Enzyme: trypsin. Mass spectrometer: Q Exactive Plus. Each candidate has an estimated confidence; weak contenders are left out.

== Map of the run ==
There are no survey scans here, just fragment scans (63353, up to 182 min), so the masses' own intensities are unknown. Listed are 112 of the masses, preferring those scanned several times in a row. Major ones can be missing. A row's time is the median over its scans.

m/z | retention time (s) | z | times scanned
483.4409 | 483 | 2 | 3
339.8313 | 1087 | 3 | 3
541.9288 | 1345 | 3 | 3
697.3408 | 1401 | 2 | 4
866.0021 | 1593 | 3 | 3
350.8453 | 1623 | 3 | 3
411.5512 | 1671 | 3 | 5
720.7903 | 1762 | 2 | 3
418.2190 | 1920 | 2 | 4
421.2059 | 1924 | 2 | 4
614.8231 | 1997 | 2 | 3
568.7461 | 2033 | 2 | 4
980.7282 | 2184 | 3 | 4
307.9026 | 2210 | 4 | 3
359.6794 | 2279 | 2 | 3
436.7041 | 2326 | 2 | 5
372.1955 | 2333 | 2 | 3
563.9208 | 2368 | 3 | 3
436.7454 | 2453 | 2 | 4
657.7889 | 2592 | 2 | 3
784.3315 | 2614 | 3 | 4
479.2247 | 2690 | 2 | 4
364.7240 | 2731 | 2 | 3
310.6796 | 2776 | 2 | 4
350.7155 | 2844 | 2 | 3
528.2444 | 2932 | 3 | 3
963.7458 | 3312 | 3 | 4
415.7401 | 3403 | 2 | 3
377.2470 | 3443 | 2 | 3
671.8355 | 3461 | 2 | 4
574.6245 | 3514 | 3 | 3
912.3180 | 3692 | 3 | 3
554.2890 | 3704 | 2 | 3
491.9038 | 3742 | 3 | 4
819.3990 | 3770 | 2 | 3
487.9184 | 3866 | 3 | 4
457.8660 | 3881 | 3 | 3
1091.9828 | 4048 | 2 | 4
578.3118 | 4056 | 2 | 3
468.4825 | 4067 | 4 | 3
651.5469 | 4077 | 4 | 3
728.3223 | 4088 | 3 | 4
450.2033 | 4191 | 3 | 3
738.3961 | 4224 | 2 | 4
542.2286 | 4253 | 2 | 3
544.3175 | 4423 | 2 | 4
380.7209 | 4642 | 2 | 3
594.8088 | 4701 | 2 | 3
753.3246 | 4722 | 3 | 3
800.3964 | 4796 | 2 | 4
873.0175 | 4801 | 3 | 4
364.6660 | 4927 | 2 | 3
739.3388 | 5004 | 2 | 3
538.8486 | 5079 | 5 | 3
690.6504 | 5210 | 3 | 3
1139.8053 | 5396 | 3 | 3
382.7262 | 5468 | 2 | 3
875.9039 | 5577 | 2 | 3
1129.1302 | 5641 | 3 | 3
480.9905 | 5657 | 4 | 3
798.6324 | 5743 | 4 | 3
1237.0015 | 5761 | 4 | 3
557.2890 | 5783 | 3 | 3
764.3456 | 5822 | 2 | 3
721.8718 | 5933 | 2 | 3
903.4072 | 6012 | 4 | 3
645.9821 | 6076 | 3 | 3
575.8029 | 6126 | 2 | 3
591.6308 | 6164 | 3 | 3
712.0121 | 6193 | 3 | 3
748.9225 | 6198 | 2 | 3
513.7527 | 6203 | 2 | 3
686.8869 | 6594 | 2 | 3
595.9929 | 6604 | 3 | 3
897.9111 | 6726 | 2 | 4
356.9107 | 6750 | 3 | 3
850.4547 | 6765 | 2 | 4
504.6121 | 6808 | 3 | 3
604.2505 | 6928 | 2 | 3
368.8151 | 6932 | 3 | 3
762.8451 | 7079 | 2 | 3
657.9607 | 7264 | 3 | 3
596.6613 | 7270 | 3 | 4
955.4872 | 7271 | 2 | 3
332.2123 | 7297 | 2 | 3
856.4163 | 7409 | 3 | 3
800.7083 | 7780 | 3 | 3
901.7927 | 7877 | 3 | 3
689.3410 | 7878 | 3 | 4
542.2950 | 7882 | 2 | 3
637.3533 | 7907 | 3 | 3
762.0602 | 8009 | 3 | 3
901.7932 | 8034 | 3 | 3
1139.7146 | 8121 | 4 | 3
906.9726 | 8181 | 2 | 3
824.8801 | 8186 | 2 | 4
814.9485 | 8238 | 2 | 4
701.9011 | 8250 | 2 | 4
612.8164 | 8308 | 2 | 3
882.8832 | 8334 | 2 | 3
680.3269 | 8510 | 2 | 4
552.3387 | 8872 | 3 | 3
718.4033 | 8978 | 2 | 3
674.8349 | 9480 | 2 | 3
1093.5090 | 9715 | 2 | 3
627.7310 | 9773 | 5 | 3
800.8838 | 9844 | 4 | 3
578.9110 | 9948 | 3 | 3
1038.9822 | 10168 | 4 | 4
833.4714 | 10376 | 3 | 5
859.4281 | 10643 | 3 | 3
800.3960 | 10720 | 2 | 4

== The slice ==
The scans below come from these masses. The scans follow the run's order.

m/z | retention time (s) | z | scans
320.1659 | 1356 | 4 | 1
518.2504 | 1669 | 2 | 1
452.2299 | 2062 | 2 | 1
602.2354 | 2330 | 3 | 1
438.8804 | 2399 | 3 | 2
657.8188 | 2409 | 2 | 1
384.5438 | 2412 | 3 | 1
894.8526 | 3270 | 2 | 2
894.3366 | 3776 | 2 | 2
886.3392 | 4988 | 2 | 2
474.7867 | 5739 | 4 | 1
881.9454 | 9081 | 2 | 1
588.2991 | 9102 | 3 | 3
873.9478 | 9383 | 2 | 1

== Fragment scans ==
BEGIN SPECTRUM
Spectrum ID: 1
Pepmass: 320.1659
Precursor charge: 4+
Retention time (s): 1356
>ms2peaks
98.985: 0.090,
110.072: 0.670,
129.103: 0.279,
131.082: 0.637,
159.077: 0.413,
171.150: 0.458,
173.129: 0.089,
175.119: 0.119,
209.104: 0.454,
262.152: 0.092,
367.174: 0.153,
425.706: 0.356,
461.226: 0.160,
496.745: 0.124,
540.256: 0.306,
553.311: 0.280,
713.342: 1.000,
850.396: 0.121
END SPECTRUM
Peak identities: y1 +R 175.119, y2 +S 262.152, y4 +YK 553.311, y5 +C(cam) 713.342, y6 +H 850.396, y6(2+) 425.706, y7(2+) +A 461.226, y8(2+) +A 496.745, y9(2+) +S 540.256, a2 171.150, int SA-CO 131.082, int SA 159.077, int AH 209.104, int SAAH 367.174, immonium H 110.072
Candidate: VVSAAHC(cam)YKSR
ID confidence: confident
Alternatives: none found

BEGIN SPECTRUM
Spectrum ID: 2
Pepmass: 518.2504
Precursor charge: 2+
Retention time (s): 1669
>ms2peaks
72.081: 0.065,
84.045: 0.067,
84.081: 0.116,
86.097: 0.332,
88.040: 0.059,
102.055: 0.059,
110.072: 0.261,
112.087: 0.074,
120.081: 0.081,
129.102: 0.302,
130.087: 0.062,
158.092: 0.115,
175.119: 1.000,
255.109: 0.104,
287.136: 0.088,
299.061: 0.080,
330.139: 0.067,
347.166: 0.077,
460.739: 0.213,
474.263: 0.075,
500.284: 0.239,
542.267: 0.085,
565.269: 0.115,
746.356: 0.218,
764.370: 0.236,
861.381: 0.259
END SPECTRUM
Peak identities: y1 +R 175.119, y3 +GD 347.166, y5 +AF 565.269, y7 +AQ 764.370, y8(2+) +R 460.739, b5 542.267, b7 +FG 746.356, b8 +D 861.381, y1-NH3 158.092, y3-NH3 330.139, b2-NH3 255.109, a1 88.040, immonium Q-NH3 84.045, immonium R-NH3 112.087, immonium F 120.081
Candidate: DRAQAFGDR
ID confidence: confident
Alternatives: none found

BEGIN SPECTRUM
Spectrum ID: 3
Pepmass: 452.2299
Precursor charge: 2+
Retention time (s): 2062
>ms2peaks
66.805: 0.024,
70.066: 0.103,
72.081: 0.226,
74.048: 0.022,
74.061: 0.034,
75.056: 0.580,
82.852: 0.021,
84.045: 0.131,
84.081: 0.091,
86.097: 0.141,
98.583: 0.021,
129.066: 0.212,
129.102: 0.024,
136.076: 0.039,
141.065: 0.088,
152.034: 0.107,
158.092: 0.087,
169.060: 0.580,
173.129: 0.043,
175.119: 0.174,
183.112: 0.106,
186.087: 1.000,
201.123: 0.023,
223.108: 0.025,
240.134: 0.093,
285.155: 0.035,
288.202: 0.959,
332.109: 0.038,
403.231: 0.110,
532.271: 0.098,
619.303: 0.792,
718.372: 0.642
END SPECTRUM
Peak identities: y1 +R 175.119, y2 +L 288.202, y3 +D 403.231, y4 +E 532.271, y5 +S 619.303, y6 +V 718.372, b2 +GQ 186.087, b3 +V 285.155, b2-NH3 169.060, a2 158.092, int SED 332.109, immonium V 72.081, immonium E-H2O 84.045, immonium L/I 86.097
Candidate: GQVSEDLR
ID confidence: confident
Alternatives: none found

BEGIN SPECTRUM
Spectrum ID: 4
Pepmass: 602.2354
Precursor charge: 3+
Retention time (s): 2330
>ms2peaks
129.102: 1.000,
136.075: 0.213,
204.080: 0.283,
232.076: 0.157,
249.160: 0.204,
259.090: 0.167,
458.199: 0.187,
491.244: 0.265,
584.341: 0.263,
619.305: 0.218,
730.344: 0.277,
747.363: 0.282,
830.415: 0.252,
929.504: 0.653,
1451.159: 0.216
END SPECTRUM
Peak identities: y4 491.244, y5 +Q 619.305, y6 +Q 747.363, b2 +C(cam)A 232.076, y1-H2O 129.102, y6-NH3 730.344, a2 204.080
Candidate: C(cam)AEENC(cam)FM(ox)QQSQEK
ID confidence: fairly confident
Alternatives: none found

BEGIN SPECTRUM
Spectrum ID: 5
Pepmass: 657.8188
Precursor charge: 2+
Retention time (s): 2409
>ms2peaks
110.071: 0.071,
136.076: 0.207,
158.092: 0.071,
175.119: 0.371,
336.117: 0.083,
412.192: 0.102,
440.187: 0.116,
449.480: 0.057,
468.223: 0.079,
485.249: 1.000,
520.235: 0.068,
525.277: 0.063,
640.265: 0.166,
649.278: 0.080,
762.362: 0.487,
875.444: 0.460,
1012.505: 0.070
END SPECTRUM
Peak identities: y1 +R 175.119, y4 +ESE 520.235, y5 +E 649.278, y6 +L 762.362, y7 +I 875.444, y8 +H 1012.505, b5 440.187, y1-NH3 158.092, a5 412.192, immonium H 110.071
Candidate: GASSHILEESER
ID confidence: confident
Alternatives: none found

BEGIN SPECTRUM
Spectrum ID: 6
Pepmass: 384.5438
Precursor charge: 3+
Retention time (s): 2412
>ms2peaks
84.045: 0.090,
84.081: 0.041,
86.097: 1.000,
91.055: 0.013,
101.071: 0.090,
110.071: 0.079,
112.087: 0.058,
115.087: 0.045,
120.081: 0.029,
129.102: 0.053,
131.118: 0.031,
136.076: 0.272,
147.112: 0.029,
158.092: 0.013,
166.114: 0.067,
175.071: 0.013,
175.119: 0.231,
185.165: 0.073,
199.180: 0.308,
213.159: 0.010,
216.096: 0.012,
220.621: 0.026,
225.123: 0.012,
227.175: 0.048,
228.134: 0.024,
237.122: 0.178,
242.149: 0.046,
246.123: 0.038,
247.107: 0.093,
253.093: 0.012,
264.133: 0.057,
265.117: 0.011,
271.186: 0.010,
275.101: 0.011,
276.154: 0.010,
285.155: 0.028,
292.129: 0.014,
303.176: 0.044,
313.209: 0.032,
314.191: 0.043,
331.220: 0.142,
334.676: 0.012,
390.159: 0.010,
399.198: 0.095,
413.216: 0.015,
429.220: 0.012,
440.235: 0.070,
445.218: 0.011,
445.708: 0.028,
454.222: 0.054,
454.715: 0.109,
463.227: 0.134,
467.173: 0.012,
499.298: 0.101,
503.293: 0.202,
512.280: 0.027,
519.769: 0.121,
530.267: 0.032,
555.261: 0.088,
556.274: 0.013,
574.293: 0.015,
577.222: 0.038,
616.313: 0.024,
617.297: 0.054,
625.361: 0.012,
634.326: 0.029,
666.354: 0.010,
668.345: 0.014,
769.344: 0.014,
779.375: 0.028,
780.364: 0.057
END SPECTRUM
Peak identities: y1 +R 175.119, y2 +R 331.220, y2(2+) 166.114, y5 +STD 634.326, y6(2+) +Y 399.198, y7(2+) +Q 463.227, y8(2+) +L 519.769, b2 +LL 227.175, y1-NH3 158.092, y2-H2O 313.209, y2-NH3 314.191, y3-NH3 429.220, y4-NH3 530.267, y5-H2O 616.313, y5-NH3 617.297, y6-H2O 779.375, y6-NH3 780.364, y7-H2O(2+) 454.222, y7-NH3(2+) 454.715, a2 199.180, int LQ 242.149, int QY-CO 264.133, int QY 292.129, int YSTD 467.173, immonium Q-NH3 84.045, immonium L/I 86.097, immonium Q 101.071, immonium R-NH3 112.087, immonium Y 136.076
Candidate: LLQYSTDRR
ID confidence: confident
Alternatives: none found

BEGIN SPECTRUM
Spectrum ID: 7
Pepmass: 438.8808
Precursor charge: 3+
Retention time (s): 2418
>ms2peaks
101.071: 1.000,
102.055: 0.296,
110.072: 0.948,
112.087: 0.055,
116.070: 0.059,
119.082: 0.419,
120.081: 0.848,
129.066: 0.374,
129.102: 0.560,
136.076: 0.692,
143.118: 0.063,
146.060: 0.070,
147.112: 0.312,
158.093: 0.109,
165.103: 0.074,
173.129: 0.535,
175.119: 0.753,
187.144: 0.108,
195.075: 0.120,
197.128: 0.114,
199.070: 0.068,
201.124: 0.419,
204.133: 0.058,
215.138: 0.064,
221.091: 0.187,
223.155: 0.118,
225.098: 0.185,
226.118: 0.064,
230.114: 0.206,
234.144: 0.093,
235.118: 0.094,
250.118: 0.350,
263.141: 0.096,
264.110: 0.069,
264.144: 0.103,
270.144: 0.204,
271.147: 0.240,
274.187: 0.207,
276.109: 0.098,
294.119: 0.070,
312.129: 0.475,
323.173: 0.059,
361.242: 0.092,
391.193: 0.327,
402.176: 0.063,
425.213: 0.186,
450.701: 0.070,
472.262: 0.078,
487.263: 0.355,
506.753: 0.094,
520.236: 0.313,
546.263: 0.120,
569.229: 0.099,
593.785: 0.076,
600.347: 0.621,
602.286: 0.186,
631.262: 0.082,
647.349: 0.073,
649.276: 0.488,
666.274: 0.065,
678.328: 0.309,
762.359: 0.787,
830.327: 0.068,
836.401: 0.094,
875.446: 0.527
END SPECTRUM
The same neutral mass as scan 5, at another charge and at about the same time. The peaks in common include scan 5's y1, y4, y5, y6 and y7.
Peak identities: y1 +R 175.119, y3 +SE 391.193, y4 +E 520.236, y5 +E 649.276, y6 +L 762.359, y7 +I 875.446, y8(2+) +H 506.753, y10(2+) +SS 593.785, b2 +GA 129.066, y1-NH3 158.093, y5-H2O 631.262, a2 101.071, int SSH-H2O 294.119, int SSH 312.129, int SSHI 425.213, immonium E 102.055, immonium H 110.072, immonium R-NH3 112.087
Candidate: GASSHILEESER
ID confidence: confident
Alternatives: none found

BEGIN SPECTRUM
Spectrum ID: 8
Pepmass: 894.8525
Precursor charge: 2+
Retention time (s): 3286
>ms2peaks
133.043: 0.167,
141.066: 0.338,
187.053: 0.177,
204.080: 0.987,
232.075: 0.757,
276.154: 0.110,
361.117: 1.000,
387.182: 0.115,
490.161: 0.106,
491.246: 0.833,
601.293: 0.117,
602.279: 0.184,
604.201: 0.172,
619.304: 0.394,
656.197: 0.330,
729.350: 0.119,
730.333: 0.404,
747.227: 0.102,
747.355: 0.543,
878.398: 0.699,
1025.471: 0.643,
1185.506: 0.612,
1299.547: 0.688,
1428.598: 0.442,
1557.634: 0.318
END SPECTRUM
Relative to scan 4, this peptide measures about 15.99 Da lighter. The peaks in common include scan 4's b2, y4, y5 and y6.
Peak identities: y2 +EK 276.154, y4 +SQ 491.246, y5 +Q 619.304, y6 +Q 747.355, y7 +M 878.398, y8 +F 1025.471, y9 +C(cam) 1185.506, y10 +N 1299.547, y11 +E 1428.598, y12 +E 1557.634, b2 +C(cam)A 232.075, b3 +E 361.117, b4 +E 490.161, b5 +N 604.201, y3-NH3 387.182, y5-H2O 601.293, y5-NH3 602.279, y6-H2O 729.350, y6-NH3 730.333, a1 133.043, a2 204.080
Candidate: C(cam)AEENC(cam)FMQQSQEK
ID confidence: confident
Alternatives: none found

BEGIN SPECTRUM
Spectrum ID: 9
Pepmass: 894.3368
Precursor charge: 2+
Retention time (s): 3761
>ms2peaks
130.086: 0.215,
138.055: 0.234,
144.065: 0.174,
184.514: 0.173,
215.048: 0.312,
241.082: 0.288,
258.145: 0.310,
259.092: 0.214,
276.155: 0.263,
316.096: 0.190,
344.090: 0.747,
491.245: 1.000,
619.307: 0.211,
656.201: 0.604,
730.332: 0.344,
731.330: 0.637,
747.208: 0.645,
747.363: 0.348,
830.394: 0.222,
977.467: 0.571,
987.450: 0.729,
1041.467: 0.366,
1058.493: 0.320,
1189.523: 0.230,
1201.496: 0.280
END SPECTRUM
Relative to scan 4, the neutral mass is about 17.03 Da lighter. Shared peaks include that scan's y4, y5 and y6. Shifted by that mass: scan 4's b2 to 215.048.
Peak identities: y2 +EK 276.155, y4 +SQ 491.245, y5 +Q 619.307, y6 +Q 747.363, y8 +FM(ox) 1041.467, y9 +C(cam) 1201.496, b2 +C(pyrocam)A 215.048, b3 +E 344.090, b6 +ENC(cam) 747.208, y1-NH3 130.086, y2-H2O 258.145, y6-NH3 730.332, y7-CH4SO 830.394, y8-CH4SO 977.467, a3 316.096, int EE-H2O 241.082, int EE 259.092
Candidate: C(pyrocam)AEENC(cam)FM(ox)QQSQEK
ID confidence: leaning
Alternatives: none found

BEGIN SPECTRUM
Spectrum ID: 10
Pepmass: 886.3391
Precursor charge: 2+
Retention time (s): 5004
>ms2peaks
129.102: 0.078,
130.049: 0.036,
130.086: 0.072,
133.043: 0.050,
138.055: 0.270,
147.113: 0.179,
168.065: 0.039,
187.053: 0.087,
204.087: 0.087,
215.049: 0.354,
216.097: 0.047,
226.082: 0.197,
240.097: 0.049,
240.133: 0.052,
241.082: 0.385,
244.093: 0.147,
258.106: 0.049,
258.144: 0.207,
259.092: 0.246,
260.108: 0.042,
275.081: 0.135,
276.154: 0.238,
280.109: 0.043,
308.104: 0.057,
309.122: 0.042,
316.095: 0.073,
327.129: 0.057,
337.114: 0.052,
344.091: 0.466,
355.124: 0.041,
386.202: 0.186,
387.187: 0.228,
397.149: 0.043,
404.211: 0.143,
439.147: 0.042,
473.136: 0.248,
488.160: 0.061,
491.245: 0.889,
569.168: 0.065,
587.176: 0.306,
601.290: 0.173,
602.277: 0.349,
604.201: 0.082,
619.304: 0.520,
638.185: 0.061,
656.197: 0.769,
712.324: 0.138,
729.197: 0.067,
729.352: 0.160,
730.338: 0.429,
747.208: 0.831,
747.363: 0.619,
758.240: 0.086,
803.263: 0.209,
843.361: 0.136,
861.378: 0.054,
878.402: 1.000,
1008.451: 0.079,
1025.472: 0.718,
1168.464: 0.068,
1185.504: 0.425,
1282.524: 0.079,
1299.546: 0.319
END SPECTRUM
Compared with scan 8, the neutral mass is about 17.03 Da lighter. Shared peaks include that scan's y2, y4, y5, y6, y7, y8, y9 and y10. Moved by the same mass: scan 8's b2 to 215.049, b3 to 344.091, b4 to 473.136, b5 to 587.176.
Peak identities: y1 +K 147.113, y2 +E 276.154, y3 +Q 404.211, y4 +S 491.245, y5 +Q 619.304, y6 +Q 747.363, y7 +M 878.402, y8 +F 1025.472, y9 +C(cam) 1185.504, y10 +N 1299.546, b2 +C(pyrocam)A 215.049, b3 +E 344.091, b4 +E 473.136, b5 +N 587.176, b6 +C(cam) 747.208, y1-H2O 129.102, y1-NH3 130.086, y2-H2O 258.144, y3-H2O 386.202, y3-NH3 387.187, y5-H2O 601.290, y5-NH3 602.277, y6-H2O 729.352, y6-NH3 730.338, y7-NH3 861.378, y8-NH3 1008.451, y10-NH3 1282.524, b5-H2O 569.168, b6-H2O 729.197, a2 187.053, a3 316.095, int QS 216.097, int EN-H2O 226.082, int QE-H2O 240.097, int EE-H2O 241.082, int EN 244.093, int QE 258.106, int EE 259.092, int MQ 260.108, int NC(cam) 275.081, int C(cam)F-CO 280.109, int C(cam)F 308.104, int C(cam)FM 439.147, immonium C(cam) 133.043
Candidate: C(pyrocam)AEENC(cam)FMQQSQEK
ID confidence: leaning
Alternatives: none found

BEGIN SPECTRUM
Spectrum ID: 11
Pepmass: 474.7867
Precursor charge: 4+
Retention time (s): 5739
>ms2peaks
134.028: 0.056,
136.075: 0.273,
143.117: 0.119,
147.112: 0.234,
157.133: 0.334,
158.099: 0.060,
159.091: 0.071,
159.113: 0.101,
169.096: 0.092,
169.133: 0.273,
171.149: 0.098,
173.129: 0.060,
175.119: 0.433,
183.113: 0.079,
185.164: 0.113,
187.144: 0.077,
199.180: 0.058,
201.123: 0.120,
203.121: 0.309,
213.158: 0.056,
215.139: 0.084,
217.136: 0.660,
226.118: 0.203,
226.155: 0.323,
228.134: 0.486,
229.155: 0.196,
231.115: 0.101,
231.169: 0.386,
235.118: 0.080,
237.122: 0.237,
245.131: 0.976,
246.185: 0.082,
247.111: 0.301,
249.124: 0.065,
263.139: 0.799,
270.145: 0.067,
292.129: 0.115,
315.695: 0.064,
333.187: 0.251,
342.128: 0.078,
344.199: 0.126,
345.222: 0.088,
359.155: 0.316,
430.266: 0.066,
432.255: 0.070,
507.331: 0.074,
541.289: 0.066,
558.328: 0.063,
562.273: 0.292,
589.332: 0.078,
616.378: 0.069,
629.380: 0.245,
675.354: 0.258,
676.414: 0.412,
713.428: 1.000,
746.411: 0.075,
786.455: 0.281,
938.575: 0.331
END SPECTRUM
Peak identities: y1 +R 175.119, y3 +AS 333.187, y4 +V 432.255, y6 +AL 616.378, y7 +P 713.428, y9 +PK 938.575, b4 344.199, b6 +TI 558.328, b8 +TS 746.411, b2-NH3 169.096, b3-NH3 226.118, b6-NH3 541.289, int PKPAL 507.331
Candidate: GKGTTITSVLPKPALVASR
ID confidence: confident
Alternatives: none found

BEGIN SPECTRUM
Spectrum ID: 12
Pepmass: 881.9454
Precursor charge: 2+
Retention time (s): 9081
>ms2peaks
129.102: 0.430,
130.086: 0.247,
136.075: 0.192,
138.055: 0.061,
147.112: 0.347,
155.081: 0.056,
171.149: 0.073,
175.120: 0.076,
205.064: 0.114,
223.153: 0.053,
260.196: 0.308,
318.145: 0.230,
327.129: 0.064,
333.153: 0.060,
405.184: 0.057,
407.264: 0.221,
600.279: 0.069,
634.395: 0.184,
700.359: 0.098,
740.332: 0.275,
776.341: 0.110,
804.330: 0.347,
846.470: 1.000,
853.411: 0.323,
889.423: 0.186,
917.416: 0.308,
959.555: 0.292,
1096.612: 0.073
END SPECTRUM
Peak identities: y1 +K 147.112, y2 +L 260.196, y3 +F 407.264, y5 +NL 634.395, y7 +PD 846.470, y8 +I 959.555, y9 +H 1096.612, b2 +M(ox)G 205.064, b3 +L 318.145, b7 804.330, b8 +I 917.416, y1-H2O 129.102, y1-NH3 130.086, b7-CH4SO 740.332, a7 776.341, a8 889.423, int PDN 327.129
Candidate: M(ox)GLSDFHIPDNLFLK
ID confidence: confident
Alternatives: none found

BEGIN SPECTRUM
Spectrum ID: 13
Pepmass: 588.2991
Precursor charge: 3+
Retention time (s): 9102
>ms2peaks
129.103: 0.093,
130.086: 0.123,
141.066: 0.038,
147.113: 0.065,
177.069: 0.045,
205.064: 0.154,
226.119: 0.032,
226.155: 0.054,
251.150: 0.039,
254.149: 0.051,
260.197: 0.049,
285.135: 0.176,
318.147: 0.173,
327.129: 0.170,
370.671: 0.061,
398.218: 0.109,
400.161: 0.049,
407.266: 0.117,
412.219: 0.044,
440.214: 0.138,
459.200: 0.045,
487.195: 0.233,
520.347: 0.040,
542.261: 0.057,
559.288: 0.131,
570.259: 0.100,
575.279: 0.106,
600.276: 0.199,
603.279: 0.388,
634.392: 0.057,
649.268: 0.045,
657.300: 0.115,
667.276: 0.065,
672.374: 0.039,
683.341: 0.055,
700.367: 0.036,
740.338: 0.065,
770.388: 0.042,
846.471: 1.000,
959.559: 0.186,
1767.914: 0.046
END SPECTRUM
The same neutral mass as scan 12, in a different charge state and at about the same time. Recurring here: scan 12's b2, b3, y1, y2, y3, y5, y7 and y8.
Peak identities: y1 +K 147.113, y2 +L 260.197, y3 +F 407.266, y4 +L 520.347, y5 +N 634.392, y7 +PD 846.471, y8 +I 959.559, b2 +M(ox)G 205.064, b3 +L 318.147, b6 +SDF 667.276, y1-H2O 129.103, y1-NH3 130.086, b2-CH4SO 141.066, b3-CH4SO 254.149, b6-CH4SO 603.279, b6-H2O 649.268, b7-CH4SO 740.338, a2 177.069, int HI 251.150, int FH 285.135, int PDN 327.129, int FHI 398.218, int DFH 400.161, int IPDN 440.214, int SDFH 487.195, int PDNLFL 700.367
Candidate: M(ox)GLSDFHIPDNLFLK
ID confidence: confident
Alternatives: none found

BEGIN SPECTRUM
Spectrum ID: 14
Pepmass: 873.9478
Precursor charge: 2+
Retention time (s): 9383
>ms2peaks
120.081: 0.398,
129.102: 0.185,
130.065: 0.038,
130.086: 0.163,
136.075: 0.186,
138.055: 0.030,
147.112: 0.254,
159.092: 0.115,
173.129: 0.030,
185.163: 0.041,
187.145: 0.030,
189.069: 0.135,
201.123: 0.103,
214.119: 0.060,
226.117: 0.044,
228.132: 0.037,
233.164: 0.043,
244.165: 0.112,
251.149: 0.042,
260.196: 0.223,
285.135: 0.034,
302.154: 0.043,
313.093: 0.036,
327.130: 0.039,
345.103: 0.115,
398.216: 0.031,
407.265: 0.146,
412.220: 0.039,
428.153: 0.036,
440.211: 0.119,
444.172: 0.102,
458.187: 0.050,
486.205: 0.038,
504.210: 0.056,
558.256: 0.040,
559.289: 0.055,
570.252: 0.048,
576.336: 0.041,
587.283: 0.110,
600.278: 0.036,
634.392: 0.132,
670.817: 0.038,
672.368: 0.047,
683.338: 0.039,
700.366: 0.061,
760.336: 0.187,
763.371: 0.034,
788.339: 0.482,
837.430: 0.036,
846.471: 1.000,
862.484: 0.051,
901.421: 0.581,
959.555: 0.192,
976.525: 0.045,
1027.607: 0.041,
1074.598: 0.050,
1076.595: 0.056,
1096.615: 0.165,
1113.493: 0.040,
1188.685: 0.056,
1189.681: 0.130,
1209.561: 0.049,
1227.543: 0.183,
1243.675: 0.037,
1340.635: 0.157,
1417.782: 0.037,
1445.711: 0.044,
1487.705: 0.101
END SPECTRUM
Against scan 13, this peptide measures about 15.99 Da lighter. Recurring here: scan 13's y1, y2, y3, y5, y7 and y8. Shifted by that mass: that scan's b2 to 189.069, b3 to 302.154.
Peak identities: y1 +K 147.112, y2 +L 260.196, y3 +F 407.265, y5 +NL 634.392, y7 +PD 846.471, y8 +I 959.555, y9 +H 1096.615, y10 +F 1243.675, b2 +MG 189.069, b3 +L 302.154, b5 +SD 504.210, b7 +FH 788.339, b8 +I 901.421, b10 +PD 1113.493, b11 +N 1227.543, b12 +L 1340.635, b12(2+) 670.817, b13 +F 1487.705, y1-H2O 129.102, y1-NH3 130.086, b5-H2O 486.205, int LS-CO 173.129, int LS 201.123, int NL 228.132, int HI 251.149, int FH 285.135, int PDN 327.130, int FHI 398.216, int IPDN 440.211, int PDNLF 587.283, int PDNLFL 700.366, immonium F 120.081
Candidate: MGLSDFHIPDNLFLK
ID confidence: confident
Alternatives: none found

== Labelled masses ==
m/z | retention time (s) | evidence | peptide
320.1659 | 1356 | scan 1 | VVSAAHC(cam)YKSR
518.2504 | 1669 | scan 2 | DRAQAFGDR
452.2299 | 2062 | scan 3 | GQVSEDLR
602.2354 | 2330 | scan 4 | C(cam)AEENC(cam)FM(ox)QQSQEK
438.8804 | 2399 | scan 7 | GASSHILEESER
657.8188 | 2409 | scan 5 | GASSHILEESER
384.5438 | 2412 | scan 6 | LLQYSTDRR
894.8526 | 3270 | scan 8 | C(cam)AEENC(cam)FMQQSQEK
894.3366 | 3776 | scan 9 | C(pyrocam)AEENC(cam)FM(ox)QQSQEK (uncertain)
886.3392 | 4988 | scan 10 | C(pyrocam)AEENC(cam)FMQQSQEK (uncertain)
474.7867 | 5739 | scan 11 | GKGTTITSVLPKPALVASR
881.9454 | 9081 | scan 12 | M(ox)GLSDFHIPDNLFLK
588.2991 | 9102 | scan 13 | M(ox)GLSDFHIPDNLFLK
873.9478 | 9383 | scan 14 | MGLSDFHIPDNLFLK